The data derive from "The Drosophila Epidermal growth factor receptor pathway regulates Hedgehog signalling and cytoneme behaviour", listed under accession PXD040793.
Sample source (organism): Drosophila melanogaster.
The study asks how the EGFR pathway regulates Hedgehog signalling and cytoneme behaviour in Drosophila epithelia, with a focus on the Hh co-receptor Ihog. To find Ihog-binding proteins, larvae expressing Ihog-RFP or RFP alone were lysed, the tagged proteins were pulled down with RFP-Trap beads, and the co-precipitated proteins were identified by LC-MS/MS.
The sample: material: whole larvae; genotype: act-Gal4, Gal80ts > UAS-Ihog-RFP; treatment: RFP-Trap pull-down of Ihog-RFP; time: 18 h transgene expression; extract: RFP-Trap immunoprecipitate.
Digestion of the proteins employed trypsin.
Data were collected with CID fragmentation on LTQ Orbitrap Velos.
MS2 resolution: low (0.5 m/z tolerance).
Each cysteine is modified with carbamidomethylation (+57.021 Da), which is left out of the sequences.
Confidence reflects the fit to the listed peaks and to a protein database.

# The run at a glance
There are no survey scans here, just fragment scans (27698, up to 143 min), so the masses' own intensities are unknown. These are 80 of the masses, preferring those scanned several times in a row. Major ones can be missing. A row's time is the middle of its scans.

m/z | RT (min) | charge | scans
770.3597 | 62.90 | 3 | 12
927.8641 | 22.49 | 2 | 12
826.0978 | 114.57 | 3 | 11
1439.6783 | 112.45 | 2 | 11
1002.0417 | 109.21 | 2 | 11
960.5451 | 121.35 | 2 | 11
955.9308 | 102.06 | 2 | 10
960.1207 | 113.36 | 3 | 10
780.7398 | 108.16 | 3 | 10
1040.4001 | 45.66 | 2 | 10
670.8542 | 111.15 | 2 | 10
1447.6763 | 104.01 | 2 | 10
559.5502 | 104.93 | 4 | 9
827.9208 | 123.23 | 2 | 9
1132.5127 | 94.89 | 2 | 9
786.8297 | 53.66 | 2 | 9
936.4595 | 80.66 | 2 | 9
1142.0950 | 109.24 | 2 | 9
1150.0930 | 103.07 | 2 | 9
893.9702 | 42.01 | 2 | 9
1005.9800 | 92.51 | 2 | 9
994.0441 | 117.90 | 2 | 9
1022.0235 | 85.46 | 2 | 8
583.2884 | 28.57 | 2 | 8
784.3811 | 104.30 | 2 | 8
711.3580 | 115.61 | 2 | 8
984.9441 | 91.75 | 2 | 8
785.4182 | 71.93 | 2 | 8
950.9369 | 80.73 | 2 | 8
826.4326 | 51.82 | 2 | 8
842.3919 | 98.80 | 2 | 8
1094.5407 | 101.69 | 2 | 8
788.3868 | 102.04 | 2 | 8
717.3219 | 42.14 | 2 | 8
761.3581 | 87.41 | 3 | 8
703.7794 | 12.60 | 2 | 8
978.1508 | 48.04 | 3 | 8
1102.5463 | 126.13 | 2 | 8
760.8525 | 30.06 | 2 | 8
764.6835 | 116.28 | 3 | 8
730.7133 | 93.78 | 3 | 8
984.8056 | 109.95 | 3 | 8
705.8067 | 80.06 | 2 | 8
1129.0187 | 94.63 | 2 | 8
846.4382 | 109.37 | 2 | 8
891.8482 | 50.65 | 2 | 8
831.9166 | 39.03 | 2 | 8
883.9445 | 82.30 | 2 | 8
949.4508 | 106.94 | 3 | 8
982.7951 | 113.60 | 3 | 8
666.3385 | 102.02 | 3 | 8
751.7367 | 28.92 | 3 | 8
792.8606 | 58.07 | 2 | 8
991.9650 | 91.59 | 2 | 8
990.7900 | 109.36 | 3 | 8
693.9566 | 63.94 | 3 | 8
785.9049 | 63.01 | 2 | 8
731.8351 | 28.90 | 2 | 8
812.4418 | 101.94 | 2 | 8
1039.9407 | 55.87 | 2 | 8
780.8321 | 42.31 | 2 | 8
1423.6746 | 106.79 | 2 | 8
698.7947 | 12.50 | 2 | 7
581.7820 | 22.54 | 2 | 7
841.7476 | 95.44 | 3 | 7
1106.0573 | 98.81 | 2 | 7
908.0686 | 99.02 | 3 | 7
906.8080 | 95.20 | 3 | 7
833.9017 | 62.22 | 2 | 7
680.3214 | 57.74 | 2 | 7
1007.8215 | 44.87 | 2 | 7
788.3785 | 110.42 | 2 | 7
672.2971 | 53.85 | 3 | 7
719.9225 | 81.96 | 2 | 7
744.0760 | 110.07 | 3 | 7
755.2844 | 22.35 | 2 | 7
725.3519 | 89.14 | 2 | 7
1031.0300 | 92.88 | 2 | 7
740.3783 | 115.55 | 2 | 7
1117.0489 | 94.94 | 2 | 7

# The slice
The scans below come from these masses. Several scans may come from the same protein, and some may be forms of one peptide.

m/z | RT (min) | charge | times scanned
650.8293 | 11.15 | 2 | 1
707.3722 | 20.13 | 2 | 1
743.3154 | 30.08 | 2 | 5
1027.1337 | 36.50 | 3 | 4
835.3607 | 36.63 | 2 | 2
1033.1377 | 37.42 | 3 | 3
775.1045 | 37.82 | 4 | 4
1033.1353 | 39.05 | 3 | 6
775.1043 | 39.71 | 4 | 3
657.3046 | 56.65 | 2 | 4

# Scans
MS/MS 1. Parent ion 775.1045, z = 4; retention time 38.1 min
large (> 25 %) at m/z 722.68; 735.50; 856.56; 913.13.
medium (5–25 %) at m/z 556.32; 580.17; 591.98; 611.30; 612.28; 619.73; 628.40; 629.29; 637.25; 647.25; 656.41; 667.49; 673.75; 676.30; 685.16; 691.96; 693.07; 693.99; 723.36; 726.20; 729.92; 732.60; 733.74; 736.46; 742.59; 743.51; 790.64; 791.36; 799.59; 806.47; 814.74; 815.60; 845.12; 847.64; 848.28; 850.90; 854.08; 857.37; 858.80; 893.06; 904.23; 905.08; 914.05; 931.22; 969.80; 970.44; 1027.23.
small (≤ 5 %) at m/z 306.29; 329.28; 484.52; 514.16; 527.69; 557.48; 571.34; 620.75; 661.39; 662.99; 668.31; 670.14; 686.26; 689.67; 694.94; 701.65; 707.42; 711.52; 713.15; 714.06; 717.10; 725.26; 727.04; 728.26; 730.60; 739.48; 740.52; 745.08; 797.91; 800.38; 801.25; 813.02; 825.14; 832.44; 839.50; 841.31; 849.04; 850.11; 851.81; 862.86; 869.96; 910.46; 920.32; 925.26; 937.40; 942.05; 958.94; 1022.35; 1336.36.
Peak annotations: {"329.28": "y3", "556.32": "y11^2+", "591.98": "y12^2+", "611.30": "y6", "637.25": "b14^2+", "656.41": "y13^2+", "685.16": "y20^3+", "691.96": "y14^2+", "693.99": "b15^2+", "723.36": "y21^3+", "725.26": "y7", "735.50": "y15^2+", "799.59": "y16^2+", "847.64": "y17-H2O^2+", "856.56": "y17^2+", "913.13": "y18^2+", "931.22": "b11", "970.44": "y19^2+"}
Match: AGGSN[Deamidated]GSNNGNNNNLNQSAEAGSIENPGKPGR
Confidence: medium
Next best: AGGSNGSNN[Deamidated]GNNNNLNQSAEAGSIENPGKPGR - very low; AGGSNGSN[Deamidated]NGNNNNLNQSAEAGSIENPGKPGR - very low
The doubt is over which residue is modified.

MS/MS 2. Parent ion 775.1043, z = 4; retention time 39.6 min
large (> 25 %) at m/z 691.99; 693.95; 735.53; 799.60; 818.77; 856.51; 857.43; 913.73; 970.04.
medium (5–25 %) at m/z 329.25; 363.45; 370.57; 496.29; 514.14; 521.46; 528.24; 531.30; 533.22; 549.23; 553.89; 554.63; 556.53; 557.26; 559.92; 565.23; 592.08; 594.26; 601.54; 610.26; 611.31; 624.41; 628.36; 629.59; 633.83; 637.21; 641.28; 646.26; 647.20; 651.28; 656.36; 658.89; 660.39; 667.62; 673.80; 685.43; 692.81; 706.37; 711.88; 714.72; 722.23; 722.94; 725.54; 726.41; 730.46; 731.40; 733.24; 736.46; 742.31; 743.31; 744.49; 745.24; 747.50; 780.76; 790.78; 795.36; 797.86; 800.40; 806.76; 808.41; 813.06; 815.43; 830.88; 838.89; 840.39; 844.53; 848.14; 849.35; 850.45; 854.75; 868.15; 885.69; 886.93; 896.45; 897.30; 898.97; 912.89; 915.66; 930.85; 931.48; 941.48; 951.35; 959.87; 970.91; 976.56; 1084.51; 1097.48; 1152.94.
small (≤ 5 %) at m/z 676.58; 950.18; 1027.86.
Peak annotations: {"329.25": "y3", "496.29": "y5-H2O", "514.14": "y5 or b7-H2O", "556.53": "y11^2+", "611.31": "y6", "646.26": "b8", "656.36": "y13^2+", "691.99": "y14^2+", "725.54": "y7", "735.53": "y15^2+", "799.60": "y16^2+", "856.51": "y17^2+", "912.89": "y18^2+", "931.48": "b11", "970.04": "y19^2+"}
Match: AGGSN[Deamidated]GSNNGNNNNLNQSAEAGSIENPGKPGR
Confidence: low
Next best: AGGSNGSN[Deamidated]NGNNNNLNQSAEAGSIENPGKPGR - very low; AGGSNGSNN[Deamidated]GNNNNLNQSAEAGSIENPGKPGR - very low; AGGSNGSNNGNNN[Deamidated]NLNQSAEAGSIENPGKPGR - very low
The doubt is over which residue is modified.

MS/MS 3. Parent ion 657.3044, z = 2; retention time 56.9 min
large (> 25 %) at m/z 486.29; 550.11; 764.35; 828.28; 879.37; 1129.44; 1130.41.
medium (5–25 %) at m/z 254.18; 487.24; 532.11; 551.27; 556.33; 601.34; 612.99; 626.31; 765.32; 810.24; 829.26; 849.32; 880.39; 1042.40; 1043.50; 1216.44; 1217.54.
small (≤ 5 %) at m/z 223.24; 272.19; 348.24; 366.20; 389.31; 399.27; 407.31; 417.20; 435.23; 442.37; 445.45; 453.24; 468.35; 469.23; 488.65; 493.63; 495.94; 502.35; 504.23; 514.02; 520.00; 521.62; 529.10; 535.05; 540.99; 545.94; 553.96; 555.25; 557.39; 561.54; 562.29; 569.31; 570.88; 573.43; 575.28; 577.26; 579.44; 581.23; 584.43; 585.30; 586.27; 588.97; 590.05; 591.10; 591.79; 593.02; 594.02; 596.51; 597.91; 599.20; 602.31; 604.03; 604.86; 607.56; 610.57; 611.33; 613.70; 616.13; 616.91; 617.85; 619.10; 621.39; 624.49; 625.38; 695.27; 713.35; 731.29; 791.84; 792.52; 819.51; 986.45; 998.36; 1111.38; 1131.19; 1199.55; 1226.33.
Peak annotations: {"254.18": "b3-H2O", "272.19": "b3", "389.31": "y3", "417.20": "b4-H2O", "435.23": "b4", "486.29": "y4", "487.24": "y4 isotope", "532.11": "b5-H2O", "550.11": "b5", "551.27": "b5 isotope", "556.33": "y9-H2O^2+", "601.34": "y5", "602.31": "y5 isotope", "713.35": "b6", "764.35": "y6", "765.32": "y6 isotope", "810.24": "b7-H2O", "828.28": "b7", "829.26": "b7 isotope", "879.37": "y7", "880.39": "y7 isotope", "1042.40": "y8", "1043.50": "y8 isotope", "1129.44": "y9", "1130.41": "y9 isotope", "1216.44": "y10", "1217.54": "y10 isotope"}
Match: PSSYDYDPTLR
Confidence: high
Next best: n/a

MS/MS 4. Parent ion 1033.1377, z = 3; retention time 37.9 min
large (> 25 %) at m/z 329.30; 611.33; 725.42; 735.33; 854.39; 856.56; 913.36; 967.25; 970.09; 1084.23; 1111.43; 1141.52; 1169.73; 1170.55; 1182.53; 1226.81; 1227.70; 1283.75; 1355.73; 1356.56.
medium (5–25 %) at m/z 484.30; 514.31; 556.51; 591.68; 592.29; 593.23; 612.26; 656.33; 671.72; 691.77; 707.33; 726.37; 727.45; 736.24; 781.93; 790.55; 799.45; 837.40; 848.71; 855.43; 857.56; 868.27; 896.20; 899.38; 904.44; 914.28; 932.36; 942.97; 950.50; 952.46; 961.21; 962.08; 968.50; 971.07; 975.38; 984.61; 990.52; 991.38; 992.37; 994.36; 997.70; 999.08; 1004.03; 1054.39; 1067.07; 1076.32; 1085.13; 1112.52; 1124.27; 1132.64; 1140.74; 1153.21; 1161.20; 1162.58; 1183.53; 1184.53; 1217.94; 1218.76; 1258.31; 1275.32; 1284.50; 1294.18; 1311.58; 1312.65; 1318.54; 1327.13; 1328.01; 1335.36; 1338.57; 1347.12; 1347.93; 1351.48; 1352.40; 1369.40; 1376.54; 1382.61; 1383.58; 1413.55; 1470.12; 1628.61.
Peak annotations: {"329.30": "y3", "484.30": "y9^2+", "514.31": "y5", "556.51": "y11^2+", "611.33": "y6", "612.26": "y6 isotope", "656.33": "y13^2+", "691.77": "y14^2+", "707.33": "y7-H2O", "725.42": "y7", "726.37": "y7 isotope", "735.33": "y15^2+", "799.45": "y16^2+", "837.40": "y8-NH3", "854.39": "y8", "855.43": "y8 isotope", "856.56": "y17^2+", "913.36": "y18^2+ or b11-H2O", "950.50": "y9-NH3", "967.25": "y9", "970.09": "y19^2+", "990.52": "y30^3+", "994.36": "b21^2+", "1054.39": "y10", "1084.23": "y21^2+", "1111.43": "y11", "1112.52": "y11 isotope", "1141.52": "y22^2+ or b13-H2O", "1169.73": "y23^2+", "1182.53": "y12", "1183.53": "y12 isotope", "1226.81": "y24^2+", "1283.75": "y25^2+", "1311.58": "y13", "1312.65": "y13 isotope", "1327.13": "y26^2+", "1355.73": "y27^2+", "1369.40": "b15-NH3", "1382.61": "y14", "1383.58": "y14 isotope", "1413.55": "y28^2+", "1628.61": "b17"}
Match: AGGSN[Deamidated]GSNNGNNNNLNQSAEAGSIENPGKPGR
Confidence: medium
Next best: AGGSNGSNN[Deamidated]GNNNNLNQSAEAGSIENPGKPGR - very low
The doubt is over which residue is modified.

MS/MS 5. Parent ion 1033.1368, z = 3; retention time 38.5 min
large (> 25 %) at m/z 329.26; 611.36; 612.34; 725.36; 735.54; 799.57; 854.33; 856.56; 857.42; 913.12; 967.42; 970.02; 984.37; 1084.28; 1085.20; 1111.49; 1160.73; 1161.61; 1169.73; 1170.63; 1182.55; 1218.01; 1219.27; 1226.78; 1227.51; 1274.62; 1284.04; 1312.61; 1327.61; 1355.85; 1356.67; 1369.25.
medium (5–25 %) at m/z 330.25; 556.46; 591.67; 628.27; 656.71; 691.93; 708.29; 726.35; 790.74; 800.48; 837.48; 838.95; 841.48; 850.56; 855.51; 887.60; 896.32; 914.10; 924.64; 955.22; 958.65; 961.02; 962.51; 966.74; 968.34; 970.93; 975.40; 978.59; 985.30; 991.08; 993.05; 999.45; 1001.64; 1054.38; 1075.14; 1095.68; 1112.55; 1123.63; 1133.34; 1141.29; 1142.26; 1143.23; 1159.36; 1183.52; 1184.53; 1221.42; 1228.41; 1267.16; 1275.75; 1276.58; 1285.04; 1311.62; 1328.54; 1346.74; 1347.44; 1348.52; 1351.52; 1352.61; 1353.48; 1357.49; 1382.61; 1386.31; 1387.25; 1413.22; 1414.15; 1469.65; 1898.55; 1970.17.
Peak annotations: {"329.26": "y3", "556.46": "y11^2+", "611.36": "y6", "612.34": "y6 isotope", "691.93": "y14^2+", "708.29": "y7-NH3", "725.36": "y7", "726.35": "y7 isotope", "735.54": "y15^2+", "799.57": "y16^2+", "854.33": "y8", "855.51": "y8 isotope", "856.56": "y17^2+", "913.12": "y18^2+", "958.65": "b20^2+", "961.02": "y19-H2O^2+", "967.42": "y9", "968.34": "y9 isotope", "970.02": "y19^2+", "1054.38": "y10", "1075.14": "y21-H2O^2+", "1084.28": "y21^2+", "1111.49": "y11", "1112.55": "y11 isotope", "1141.29": "y22^2+ or b13-H2O", "1159.36": "b13", "1169.73": "y23^2+", "1182.55": "y12", "1183.52": "y12 isotope", "1227.51": "y24^2+", "1284.04": "y25^2+", "1311.62": "y13", "1327.61": "y26^2+", "1355.85": "y27^2+", "1382.61": "y14", "1413.22": "y28^2+", "1469.65": "y15"}
Match: AGGSNGSNN[Deamidated]GNNNNLNQSAEAGSIENPGKPGR
Confidence: low
Next best: AGGSNGSN[Deamidated]NGNNNNLNQSAEAGSIENPGKPGR - very low; AGGSN[Deamidated]GSNNGNNNNLNQSAEAGSIENPGKPGR - very low; AGGSNGSNNGNNN[Deamidated]NLNQSAEAGSIENPGKPGR - very low
The doubt is over which residue is modified.

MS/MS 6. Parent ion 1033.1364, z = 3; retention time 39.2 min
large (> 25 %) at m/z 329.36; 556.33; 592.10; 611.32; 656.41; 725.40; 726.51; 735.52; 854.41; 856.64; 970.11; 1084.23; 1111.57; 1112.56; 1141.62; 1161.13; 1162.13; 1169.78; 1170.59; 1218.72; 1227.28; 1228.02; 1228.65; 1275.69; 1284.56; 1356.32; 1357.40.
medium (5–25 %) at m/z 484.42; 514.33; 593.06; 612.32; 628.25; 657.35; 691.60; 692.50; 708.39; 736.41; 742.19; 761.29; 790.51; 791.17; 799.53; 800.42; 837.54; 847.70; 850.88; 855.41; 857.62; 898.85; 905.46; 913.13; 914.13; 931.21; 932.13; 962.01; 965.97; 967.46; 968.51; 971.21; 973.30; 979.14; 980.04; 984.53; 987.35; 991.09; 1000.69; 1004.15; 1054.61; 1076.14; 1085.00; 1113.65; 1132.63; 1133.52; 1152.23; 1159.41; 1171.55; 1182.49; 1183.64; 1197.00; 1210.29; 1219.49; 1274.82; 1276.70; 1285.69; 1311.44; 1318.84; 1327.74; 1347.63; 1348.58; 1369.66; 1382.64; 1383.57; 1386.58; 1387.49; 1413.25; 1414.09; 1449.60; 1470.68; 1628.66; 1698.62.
Peak annotations: {"329.36": "y3", "484.42": "y9^2+", "514.33": "y5", "556.33": "y11^2+", "611.32": "y6", "612.32": "y6 isotope", "628.25": "b8-NH3", "656.41": "y13^2+", "708.39": "y7-NH3", "725.40": "y7", "735.52": "y15^2+", "799.53": "y16^2+", "854.41": "y8", "855.41": "y8 isotope", "856.64": "y17^2+ or y25^3+", "913.13": "y18^2+", "967.46": "y9", "968.51": "y9 isotope", "970.11": "y19^2+", "1054.61": "y10", "1084.23": "y21^2+", "1111.57": "y11", "1141.62": "y22^2+", "1159.41": "b13", "1169.78": "y23^2+", "1182.49": "y12", "1227.28": "y24^2+", "1284.56": "y25^2+", "1327.74": "y26^2+", "1356.32": "y27^2+", "1382.64": "y14", "1383.57": "y14 isotope", "1386.58": "b15", "1387.49": "b15 isotope", "1413.25": "y28^2+", "1628.66": "b17"}
Match: AGGSNGSNNGN[Deamidated]NNNLNQSAEAGSIENPGKPGR
Confidence: low
Next best: AGGSNGSNN[Deamidated]GNNNNLNQSAEAGSIENPGKPGR - very low; AGGSNGSNNGNNN[Deamidated]NLNQSAEAGSIENPGKPGR - very low
The doubt is over which residue is modified.

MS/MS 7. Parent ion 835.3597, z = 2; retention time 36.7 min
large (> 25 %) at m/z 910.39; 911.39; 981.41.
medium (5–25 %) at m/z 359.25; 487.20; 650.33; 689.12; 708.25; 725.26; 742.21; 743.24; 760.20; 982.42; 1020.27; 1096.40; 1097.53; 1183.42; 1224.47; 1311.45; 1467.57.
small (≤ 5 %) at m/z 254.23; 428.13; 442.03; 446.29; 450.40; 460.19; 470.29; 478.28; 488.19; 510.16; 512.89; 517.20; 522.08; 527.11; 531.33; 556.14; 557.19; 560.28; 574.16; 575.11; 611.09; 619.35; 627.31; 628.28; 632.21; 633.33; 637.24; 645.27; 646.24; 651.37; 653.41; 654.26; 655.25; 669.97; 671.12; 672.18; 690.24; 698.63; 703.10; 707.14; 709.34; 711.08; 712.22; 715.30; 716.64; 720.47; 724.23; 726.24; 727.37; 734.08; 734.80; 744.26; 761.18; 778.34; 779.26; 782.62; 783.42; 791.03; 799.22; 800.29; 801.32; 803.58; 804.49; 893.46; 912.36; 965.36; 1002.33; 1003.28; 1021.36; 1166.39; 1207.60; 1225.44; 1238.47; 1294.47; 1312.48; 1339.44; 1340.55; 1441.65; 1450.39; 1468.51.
Peak annotations: {"359.25": "y3", "487.20": "y4", "488.19": "y4 isotope", "574.16": "b5", "575.11": "b5 isotope", "632.21": "y5-H2O", "633.33": "y5-NH3", "650.33": "y5", "651.37": "y5 isotope", "671.12": "b6-H2O", "689.12": "b6", "690.24": "b6 isotope", "725.26": "b12-H2O^2+", "742.21": "b7-H2O", "743.24": "b7-NH3", "744.26": "b7-NH3 isotope", "760.20": "b7", "761.18": "b7 isotope", "910.39": "y7", "911.39": "y7 isotope", "981.41": "y8", "982.42": "y8 isotope", "1003.28": "b9-NH3", "1020.27": "b9", "1021.36": "b9 isotope", "1096.40": "y9", "1097.53": "y9 isotope", "1166.39": "b10-NH3", "1183.42": "b10", "1224.47": "y10", "1225.44": "y10 isotope", "1311.45": "b11", "1312.48": "b11 isotope", "1339.44": "y11", "1340.55": "y11 isotope", "1467.57": "b12", "1468.51": "b12 isotope"}
Match: NDTDQDAPYYQRPS
Confidence: high
Next best: n/a

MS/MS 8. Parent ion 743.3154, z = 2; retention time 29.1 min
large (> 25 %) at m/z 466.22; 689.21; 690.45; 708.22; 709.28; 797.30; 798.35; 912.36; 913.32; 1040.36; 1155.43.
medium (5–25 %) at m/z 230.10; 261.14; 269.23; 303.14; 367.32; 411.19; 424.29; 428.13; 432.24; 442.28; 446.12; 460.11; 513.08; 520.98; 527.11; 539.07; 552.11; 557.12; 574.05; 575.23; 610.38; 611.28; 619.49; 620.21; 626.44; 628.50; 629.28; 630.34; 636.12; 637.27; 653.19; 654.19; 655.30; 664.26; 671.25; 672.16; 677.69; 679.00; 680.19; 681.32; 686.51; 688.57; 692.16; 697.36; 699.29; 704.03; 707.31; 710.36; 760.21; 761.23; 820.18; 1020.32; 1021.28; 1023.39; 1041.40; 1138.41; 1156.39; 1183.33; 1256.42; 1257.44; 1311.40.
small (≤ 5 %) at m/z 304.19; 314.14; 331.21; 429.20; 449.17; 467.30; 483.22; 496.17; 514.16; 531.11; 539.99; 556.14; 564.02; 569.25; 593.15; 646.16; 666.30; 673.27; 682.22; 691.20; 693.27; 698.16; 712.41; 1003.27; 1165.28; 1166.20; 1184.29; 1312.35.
Relative to scan 7, this peptide measures about 184.09 Da lighter. The peaks in common include scan 7's b5, b6, b7, b9, b10 and b11. Moved by the same mass: that scan's y4 to 303.14 (y2 here), y5 to 466.22 (y3 here), y8 to 797.30 (y6 here), y9 to 912.36 (y7 here), y10 to 1040.36 (y8 here).
Peak annotations: {"230.10": "b2", "303.14": "y2", "314.14": "b3-NH3", "331.21": "b3", "428.13": "b4-H2O", "446.12": "b4", "449.17": "y3-NH3", "466.22": "y3", "467.30": "y3 isotope", "556.14": "b5-H2O", "557.12": "b5-NH3", "574.05": "b5", "575.23": "b5 isotope", "611.28": "y4-H2O", "629.28": "y4", "630.34": "y4 isotope", "671.25": "b6-H2O", "672.16": "b6-NH3", "673.27": "b6-NH3 isotope", "689.21": "b6", "708.22": "y5-H2O", "709.28": "y5-NH3", "710.36": "y5-NH3 isotope", "760.21": "b7", "761.23": "b7 isotope", "797.30": "y6", "798.35": "y6 isotope", "912.36": "y7", "913.32": "y7 isotope", "1003.27": "b9-NH3", "1020.32": "b9", "1023.39": "y8-NH3", "1040.36": "y8", "1041.40": "y8 isotope", "1138.41": "y9-NH3", "1155.43": "y9", "1156.39": "y9 isotope", "1183.33": "b10", "1184.29": "b10 isotope", "1256.42": "y10", "1257.44": "y10 isotope", "1311.40": "b11", "1312.35": "b11 isotope"}
Match: NDTDQDAPYYQR
Confidence: high
Next best: n/a

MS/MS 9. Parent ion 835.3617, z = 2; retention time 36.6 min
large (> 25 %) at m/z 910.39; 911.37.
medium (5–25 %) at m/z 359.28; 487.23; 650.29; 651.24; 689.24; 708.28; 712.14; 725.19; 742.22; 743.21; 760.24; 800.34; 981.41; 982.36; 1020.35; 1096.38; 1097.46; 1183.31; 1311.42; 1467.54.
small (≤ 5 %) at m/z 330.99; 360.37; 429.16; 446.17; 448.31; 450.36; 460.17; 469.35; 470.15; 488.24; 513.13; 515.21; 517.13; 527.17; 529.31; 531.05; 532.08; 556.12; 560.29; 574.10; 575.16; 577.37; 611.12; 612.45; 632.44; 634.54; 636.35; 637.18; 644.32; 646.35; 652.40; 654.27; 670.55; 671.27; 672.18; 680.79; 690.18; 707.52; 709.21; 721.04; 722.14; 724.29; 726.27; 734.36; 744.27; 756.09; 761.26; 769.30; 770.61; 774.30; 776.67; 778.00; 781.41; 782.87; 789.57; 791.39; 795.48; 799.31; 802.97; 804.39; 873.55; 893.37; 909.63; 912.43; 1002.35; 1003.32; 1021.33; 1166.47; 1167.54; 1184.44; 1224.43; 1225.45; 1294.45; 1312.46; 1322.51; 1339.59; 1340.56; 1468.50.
Same precursor as scan 7 and at about the same time. Recurring here: scan 7's y3, y4, y5, y7, y8, y9, y10 and y11.
Peak annotations: {"359.28": "y3", "360.37": "y3 isotope", "487.23": "y4", "488.24": "y4 isotope", "556.12": "b5-H2O", "574.10": "b5", "650.29": "y5", "651.24": "y5 isotope", "671.27": "b6-H2O", "689.24": "b6", "690.18": "b6 isotope", "742.22": "b7-H2O", "743.21": "b7-NH3", "744.27": "b7-NH3 isotope", "760.24": "b7", "761.26": "b7 isotope", "893.37": "y7-NH3", "910.39": "y7", "911.37": "y7 isotope", "981.41": "y8", "982.36": "y8 isotope", "1003.32": "b9-NH3", "1020.35": "b9", "1021.33": "b9 isotope", "1096.38": "y9", "1097.46": "y9 isotope", "1166.47": "b10-NH3", "1167.54": "b10-NH3 isotope", "1183.31": "b10", "1184.44": "b10 isotope", "1224.43": "y10", "1225.45": "y10 isotope", "1311.42": "b11", "1312.46": "b11 isotope", "1339.59": "y11", "1340.56": "y11 isotope", "1467.54": "b12", "1468.50": "b12 isotope"}
Match: NDTDQDAPYYQRPS
Confidence: high
Next best: n/a

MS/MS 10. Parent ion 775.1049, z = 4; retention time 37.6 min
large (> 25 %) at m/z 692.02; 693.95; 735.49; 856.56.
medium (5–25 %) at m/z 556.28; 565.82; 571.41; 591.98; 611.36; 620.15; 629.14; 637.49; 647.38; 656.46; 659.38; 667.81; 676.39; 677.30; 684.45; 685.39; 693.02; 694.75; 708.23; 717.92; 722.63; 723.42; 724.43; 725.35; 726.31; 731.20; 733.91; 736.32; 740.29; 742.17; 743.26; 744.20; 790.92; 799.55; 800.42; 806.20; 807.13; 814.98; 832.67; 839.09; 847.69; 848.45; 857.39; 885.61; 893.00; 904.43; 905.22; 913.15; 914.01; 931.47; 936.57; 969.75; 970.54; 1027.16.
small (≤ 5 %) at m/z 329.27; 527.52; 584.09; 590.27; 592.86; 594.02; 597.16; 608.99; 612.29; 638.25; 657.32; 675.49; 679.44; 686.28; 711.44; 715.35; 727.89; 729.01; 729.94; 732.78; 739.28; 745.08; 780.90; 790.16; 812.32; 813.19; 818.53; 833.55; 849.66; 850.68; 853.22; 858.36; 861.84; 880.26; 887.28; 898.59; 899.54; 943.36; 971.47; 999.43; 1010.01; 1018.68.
Peak annotations: {"329.27": "y3", "556.28": "y11^2+", "591.98": "y12^2+", "611.36": "y6", "612.29": "y6 isotope", "629.14": "b8-NH3", "656.46": "y13^2+", "692.02": "y14^2+", "693.95": "b15^2+", "725.35": "y7", "735.49": "y15^2+", "799.55": "y16^2+", "814.98": "b17^2+", "856.56": "y17^2+", "913.15": "y18^2+", "931.47": "b11"}
Match: AGGSN[Deamidated]GSNNGNNNNLNQSAEAGSIENPGKPGR
Confidence: low
Next best: AGGSNGSNN[Deamidated]GNNNNLNQSAEAGSIENPGKPGR - very low; AGGSNGSN[Deamidated]NGNNNNLNQSAEAGSIENPGKPGR - very low
The doubt is over which residue is modified.

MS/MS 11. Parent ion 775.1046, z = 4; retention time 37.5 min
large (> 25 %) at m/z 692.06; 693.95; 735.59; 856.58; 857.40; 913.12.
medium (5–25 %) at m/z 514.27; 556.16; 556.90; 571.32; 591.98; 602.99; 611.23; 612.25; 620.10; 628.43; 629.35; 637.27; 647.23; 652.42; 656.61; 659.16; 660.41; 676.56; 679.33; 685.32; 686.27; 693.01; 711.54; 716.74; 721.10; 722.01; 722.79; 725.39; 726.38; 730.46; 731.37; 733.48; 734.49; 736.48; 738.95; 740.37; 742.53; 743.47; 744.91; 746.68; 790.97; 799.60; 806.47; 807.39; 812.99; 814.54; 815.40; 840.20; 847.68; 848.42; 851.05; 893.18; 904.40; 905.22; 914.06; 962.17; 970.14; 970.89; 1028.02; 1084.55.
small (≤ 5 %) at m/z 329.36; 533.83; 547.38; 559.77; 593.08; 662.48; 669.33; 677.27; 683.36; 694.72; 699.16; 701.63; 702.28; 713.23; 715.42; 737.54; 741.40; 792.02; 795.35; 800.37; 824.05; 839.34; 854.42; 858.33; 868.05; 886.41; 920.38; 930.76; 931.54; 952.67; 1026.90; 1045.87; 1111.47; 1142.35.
Peak annotations: {"591.98": "y12^2+", "611.23": "y6", "656.61": "y13^2+", "685.32": "y20^3+", "692.06": "y14^2+", "693.95": "b15^2+", "725.39": "y7", "726.38": "y7 isotope", "735.59": "y15^2+", "799.60": "y16^2+", "854.42": "y8", "856.58": "y17^2+", "913.12": "y18^2+", "970.14": "y19^2+"}
Match: AGGSN[Deamidated]GSNNGNNNNLNQSAEAGSIENPGKPGR
Confidence: low
Next best: AGGSNGSNN[Deamidated]GNNNNLNQSAEAGSIENPGKPGR - very low; AGGSNGSN[Deamidated]NGNNNNLNQSAEAGSIENPGKPGR - very low
The doubt is over which residue is modified.

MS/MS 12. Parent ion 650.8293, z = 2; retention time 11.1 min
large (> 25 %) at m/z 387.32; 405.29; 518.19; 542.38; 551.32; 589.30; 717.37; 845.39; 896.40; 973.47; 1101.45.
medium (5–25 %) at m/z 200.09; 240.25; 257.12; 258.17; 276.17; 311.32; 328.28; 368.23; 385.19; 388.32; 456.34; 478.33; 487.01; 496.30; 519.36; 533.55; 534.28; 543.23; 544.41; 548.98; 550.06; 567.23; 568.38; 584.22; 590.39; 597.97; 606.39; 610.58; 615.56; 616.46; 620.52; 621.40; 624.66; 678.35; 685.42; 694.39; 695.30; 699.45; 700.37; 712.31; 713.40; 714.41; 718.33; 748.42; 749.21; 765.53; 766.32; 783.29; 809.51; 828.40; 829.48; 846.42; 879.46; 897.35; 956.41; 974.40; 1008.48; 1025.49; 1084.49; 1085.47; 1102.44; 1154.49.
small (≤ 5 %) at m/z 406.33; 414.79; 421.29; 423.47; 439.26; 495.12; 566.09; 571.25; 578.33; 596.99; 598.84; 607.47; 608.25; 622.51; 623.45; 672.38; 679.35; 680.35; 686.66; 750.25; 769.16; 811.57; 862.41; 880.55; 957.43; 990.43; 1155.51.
Peak annotations: {"200.09": "b2", "258.17": "y2-H2O", "276.17": "y2", "405.29": "y3", "406.33": "y3 isotope", "439.26": "b4-NH3", "518.19": "y4", "519.36": "y4 isotope", "542.38": "y9-H2O^2+", "551.32": "y9^2+", "567.23": "b5-NH3", "568.38": "b5-NH3 isotope", "571.25": "y5-H2O", "584.22": "b5", "589.30": "y5", "590.39": "y5 isotope", "606.39": "y10-H2O^2+", "615.56": "y10^2+", "694.39": "b6-H2O", "695.30": "b6-NH3", "700.37": "y6-NH3", "712.31": "b6", "717.37": "y6", "718.33": "y6 isotope", "783.29": "b7", "828.40": "y7-NH3", "829.48": "y7-NH3 isotope", "845.39": "y7", "846.42": "y7 isotope", "879.46": "b8-NH3", "880.55": "b8-NH3 isotope", "896.40": "b8", "897.35": "b8 isotope", "956.41": "y8-NH3", "957.43": "y8-NH3 isotope", "973.47": "y8", "974.40": "y8 isotope", "1008.48": "b9-NH3", "1025.49": "b9", "1084.49": "y9-NH3", "1085.47": "y9-NH3 isotope", "1101.45": "y9", "1102.44": "y9 isotope", "1154.49": "b10", "1155.51": "b10 isotope"}
Match: AQQQQQALEEK
Confidence: high
Next best: n/a

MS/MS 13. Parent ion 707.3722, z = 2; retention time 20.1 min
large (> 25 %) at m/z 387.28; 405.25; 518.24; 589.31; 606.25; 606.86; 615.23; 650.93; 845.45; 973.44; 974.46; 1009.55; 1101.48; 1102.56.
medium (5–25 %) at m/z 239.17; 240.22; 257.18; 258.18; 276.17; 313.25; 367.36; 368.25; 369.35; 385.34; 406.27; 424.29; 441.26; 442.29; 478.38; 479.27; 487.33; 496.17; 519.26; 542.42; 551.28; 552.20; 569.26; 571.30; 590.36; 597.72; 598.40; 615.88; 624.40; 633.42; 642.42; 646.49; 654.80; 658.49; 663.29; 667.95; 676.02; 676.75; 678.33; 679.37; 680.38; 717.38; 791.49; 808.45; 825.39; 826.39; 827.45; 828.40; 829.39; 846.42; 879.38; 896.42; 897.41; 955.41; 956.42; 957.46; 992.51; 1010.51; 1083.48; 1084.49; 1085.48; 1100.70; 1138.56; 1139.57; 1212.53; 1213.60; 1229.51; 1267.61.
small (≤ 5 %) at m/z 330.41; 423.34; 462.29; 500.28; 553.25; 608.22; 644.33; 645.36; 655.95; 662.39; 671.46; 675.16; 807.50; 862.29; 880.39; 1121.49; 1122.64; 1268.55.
Against scan 12, the neutral mass is about 113.09 Da heavier. The peaks in common include that scan's y3, y4, y5, y6, y7, y8, y9 and y10^2+. Moved by the same mass: scan 12's b2 to 313.25 (b3 here), b6 to 825.39 (b7 here), b7 to 896.42 (b8 here), b8 to 1009.55 (b9 here), b9 to 1138.56 (b10 here).
Peak annotations: {"258.18": "y2-H2O", "276.17": "y2", "313.25": "b3", "405.25": "y3", "406.27": "y3 isotope", "424.29": "b4-NH3", "441.26": "b4", "487.33": "y8^2+", "500.28": "y4-H2O", "518.24": "y4", "519.26": "y4 isotope", "551.28": "b5-H2O", "569.26": "b5", "571.30": "y5-H2O", "589.31": "y5", "590.36": "y5 isotope", "606.25": "y10-H2O^2+", "615.23": "y10^2+", "650.93": "y11^2+", "679.37": "b6-H2O", "717.38": "y6", "808.45": "b7-NH3", "825.39": "b7", "826.39": "b7 isotope", "827.45": "y7-H2O", "828.40": "y7-NH3", "829.39": "y7-NH3 isotope", "845.45": "y7", "846.42": "y7 isotope", "879.38": "b8-NH3", "880.39": "b8-NH3 isotope", "896.42": "b8", "897.41": "b8 isotope", "955.41": "y8-H2O", "956.42": "y8-NH3", "957.46": "y8-NH3 isotope", "973.44": "y8", "974.46": "y8 isotope", "992.51": "b9-NH3", "1009.55": "b9", "1010.51": "b9 isotope", "1083.48": "y9-H2O", "1084.49": "y9-NH3", "1085.48": "y9-NH3 isotope", "1101.48": "y9", "1102.56": "y9 isotope", "1121.49": "b10-NH3", "1138.56": "b10", "1139.57": "b10 isotope", "1212.53": "y10-NH3", "1213.60": "y10-NH3 isotope", "1229.51": "y10", "1267.61": "b11", "1268.55": "b11 isotope"}
Match: LAQQQQQALEEK
Confidence: high
Next best: n/a

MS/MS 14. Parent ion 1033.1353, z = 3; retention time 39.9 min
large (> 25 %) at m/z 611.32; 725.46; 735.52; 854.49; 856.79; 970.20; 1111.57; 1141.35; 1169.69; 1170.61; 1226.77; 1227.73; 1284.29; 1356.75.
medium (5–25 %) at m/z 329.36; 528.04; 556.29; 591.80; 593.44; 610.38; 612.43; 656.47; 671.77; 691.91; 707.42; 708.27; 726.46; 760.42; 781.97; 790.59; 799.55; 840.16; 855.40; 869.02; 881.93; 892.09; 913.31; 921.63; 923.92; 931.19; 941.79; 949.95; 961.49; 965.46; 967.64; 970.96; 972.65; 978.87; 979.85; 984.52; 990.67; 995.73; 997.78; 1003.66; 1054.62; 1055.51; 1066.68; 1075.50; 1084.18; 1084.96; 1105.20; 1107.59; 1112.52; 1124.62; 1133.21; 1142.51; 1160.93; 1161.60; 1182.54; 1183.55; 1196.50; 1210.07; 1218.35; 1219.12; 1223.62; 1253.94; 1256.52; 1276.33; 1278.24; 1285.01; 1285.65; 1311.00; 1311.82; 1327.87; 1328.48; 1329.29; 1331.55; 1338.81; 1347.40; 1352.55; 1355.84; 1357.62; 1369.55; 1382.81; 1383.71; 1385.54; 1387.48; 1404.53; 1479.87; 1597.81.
Peak annotations: {"329.36": "y3", "528.04": "y10^2+", "556.29": "y11^2+", "591.80": "y12^2+", "593.44": "y6-H2O", "611.32": "y6", "612.43": "y6 isotope", "656.47": "y13^2+", "691.91": "y14^2+", "707.42": "y7-H2O", "708.27": "y7-NH3", "725.46": "y7", "735.52": "y15^2+", "760.42": "b9", "790.59": "y16-H2O^2+", "799.55": "y16^2+", "854.49": "y8", "855.40": "y8 isotope", "856.79": "y17^2+ or y25^3+", "913.31": "b11-H2O or y18^2+", "931.19": "b11", "967.64": "y9", "970.20": "y19^2+", "990.67": "y30^3+", "1054.62": "y10", "1084.18": "y21^2+", "1111.57": "y11", "1112.52": "y11 isotope", "1141.35": "y22^2+ or b13-H2O", "1169.69": "y23^2+", "1182.54": "y12", "1183.55": "y12 isotope", "1226.77": "y24^2+", "1256.52": "b14-NH3", "1284.29": "y25^2+", "1327.87": "y26^2+", "1369.55": "b15-NH3", "1382.81": "y14", "1597.81": "y16"}
Match: AGGSNGSNN[Deamidated]GNNNNLNQSAEAGSIENPGKPGR
Confidence: low
Next best: AGGSN[Deamidated]GSNNGNNNNLNQSAEAGSIENPGKPGR - very low; AGGSNGSN[Deamidated]NGNNNNLNQSAEAGSIENPGKPGR - very low
The doubt is over which residue is modified.

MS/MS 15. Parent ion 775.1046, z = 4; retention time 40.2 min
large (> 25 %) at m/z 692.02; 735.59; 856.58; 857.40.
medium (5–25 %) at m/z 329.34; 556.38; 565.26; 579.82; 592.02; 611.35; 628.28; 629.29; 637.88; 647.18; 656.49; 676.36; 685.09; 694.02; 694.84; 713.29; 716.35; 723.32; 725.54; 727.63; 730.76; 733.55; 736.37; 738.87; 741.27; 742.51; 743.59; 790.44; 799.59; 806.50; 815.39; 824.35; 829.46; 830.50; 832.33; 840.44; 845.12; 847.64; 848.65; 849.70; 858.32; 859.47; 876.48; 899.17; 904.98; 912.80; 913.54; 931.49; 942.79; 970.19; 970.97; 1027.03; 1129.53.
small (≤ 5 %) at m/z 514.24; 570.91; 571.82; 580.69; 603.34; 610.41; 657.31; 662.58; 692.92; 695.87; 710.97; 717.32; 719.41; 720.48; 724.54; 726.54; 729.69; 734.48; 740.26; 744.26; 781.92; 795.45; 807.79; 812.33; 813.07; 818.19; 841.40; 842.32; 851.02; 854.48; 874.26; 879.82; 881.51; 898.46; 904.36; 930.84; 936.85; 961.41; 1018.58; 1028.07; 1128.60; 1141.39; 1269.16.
Peak annotations: {"556.38": "y11^2+", "592.02": "y12^2+", "611.35": "y6", "629.29": "b8-NH3", "656.49": "y13^2+", "692.02": "y14^2+", "694.02": "b15^2+", "723.32": "y21^3+", "725.54": "y7", "735.59": "y15^2+", "790.44": "y16-H2O^2+", "799.59": "y16^2+", "847.64": "y17-H2O^2+", "854.48": "y8", "856.58": "y17^2+", "912.80": "y18^2+", "931.49": "b11", "942.79": "y28^3+", "970.19": "y19^2+"}
Match: AGGSN[Deamidated]GSNNGNNNNLNQSAEAGSIENPGKPGR
Confidence: low
Next best: AGGSNGSNN[Deamidated]GNNNNLNQSAEAGSIENPGKPGR - very low; AGGSNGSNNGN[Deamidated]NNNLNQSAEAGSIENPGKPGR - very low; AGGSNGSN[Deamidated]NGNNNNLNQSAEAGSIENPGKPGR - very low
The doubt is over which residue is modified.

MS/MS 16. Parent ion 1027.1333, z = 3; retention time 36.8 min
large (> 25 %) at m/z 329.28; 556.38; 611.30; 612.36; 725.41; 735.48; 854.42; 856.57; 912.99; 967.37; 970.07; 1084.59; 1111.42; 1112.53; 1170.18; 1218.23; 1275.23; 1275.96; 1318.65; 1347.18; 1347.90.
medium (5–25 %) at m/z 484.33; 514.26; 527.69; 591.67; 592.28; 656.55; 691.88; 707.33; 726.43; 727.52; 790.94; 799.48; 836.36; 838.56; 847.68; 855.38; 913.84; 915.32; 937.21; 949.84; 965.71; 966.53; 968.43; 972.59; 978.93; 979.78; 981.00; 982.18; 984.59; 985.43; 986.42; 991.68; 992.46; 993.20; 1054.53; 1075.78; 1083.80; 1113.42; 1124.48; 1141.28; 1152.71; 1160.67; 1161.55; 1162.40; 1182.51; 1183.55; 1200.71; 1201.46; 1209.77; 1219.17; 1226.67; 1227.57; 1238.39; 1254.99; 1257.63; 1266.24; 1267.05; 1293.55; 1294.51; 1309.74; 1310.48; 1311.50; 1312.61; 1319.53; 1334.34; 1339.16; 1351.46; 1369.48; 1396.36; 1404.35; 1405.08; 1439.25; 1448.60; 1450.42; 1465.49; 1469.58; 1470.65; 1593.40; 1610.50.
Peak annotations: {"329.28": "y3", "514.26": "y5", "556.38": "y11^2+", "611.30": "y6", "612.36": "y6 isotope", "707.33": "y7-H2O", "725.41": "y7", "726.43": "y7 isotope", "735.48": "y15^2+", "799.48": "y16^2+", "836.36": "y8-H2O", "854.42": "y8", "855.38": "y8 isotope", "856.57": "y17^2+", "912.99": "y18^2+", "967.37": "y9", "968.43": "y9 isotope", "970.07": "y19^2+", "1054.53": "y10", "1075.78": "y21^2+", "1111.42": "y11", "1112.53": "y11 isotope", "1141.28": "b13", "1182.51": "y12", "1183.55": "y12 isotope", "1218.23": "y24^2+", "1238.39": "b14-NH3", "1275.23": "y25^2+", "1311.50": "y13", "1312.61": "y13 isotope", "1318.65": "y26^2+", "1347.18": "y27^2+", "1351.46": "b15-NH3", "1404.35": "y28^2+", "1469.58": "y15", "1470.65": "y15 isotope", "1610.50": "b17"}
Match: AGGSNGSNNGNN[Ammonia-loss]NNLNQSAEAGSIENPGKPGR
Confidence: very low
Next best: AGGSNGSNNGNNN[Ammonia-loss]NLNQSAEAGSIENPGKPGR - very low; AGGSNGSNNGN[Ammonia-loss]NNNLNQSAEAGSIENPGKPGR - very low
The doubt is over which residue is modified.

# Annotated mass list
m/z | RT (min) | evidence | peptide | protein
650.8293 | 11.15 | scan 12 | AQQQQQALEEK | ihog
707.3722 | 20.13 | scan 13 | LAQQQQQALEEK | ihog
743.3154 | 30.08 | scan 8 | NDTDQDAPYYQR | ihog
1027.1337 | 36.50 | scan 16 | AGGSNGSNNGNN[Ammonia-loss]NNLNQSAEAGSIENPGKPGR (only a guess) | ihog, if the peptide is right
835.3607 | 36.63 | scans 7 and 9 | NDTDQDAPYYQRPS | ihog
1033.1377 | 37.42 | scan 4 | AGGSN[Deamidated]GSNNGNNNNLNQSAEAGSIENPGKPGR (site uncertain) | ihog
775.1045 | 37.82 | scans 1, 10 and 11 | AGGSN[Deamidated]GSNNGNNNNLNQSAEAGSIENPGKPGR (site uncertain) | ihog
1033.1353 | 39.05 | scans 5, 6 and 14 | AGGSNGSNN[Deamidated]GNNNNLNQSAEAGSIENPGKPGR (site uncertain) | ihog
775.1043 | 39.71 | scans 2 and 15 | AGGSN[Deamidated]GSNNGNNNNLNQSAEAGSIENPGKPGR (site uncertain) | ihog
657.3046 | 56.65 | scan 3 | PSSYDYDPTLR | ihog

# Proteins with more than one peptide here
- Scans 1, 2, 3, 4, 5, 6, 7, 8, 9, 10, 11, 12, 13 and 14: 6 peptides of Interference hedgehog (ihog, Q9VM64). These scans cover residues 779-813 and 830-861 of its 886 residues. Scans 15 and 16 may belong here too.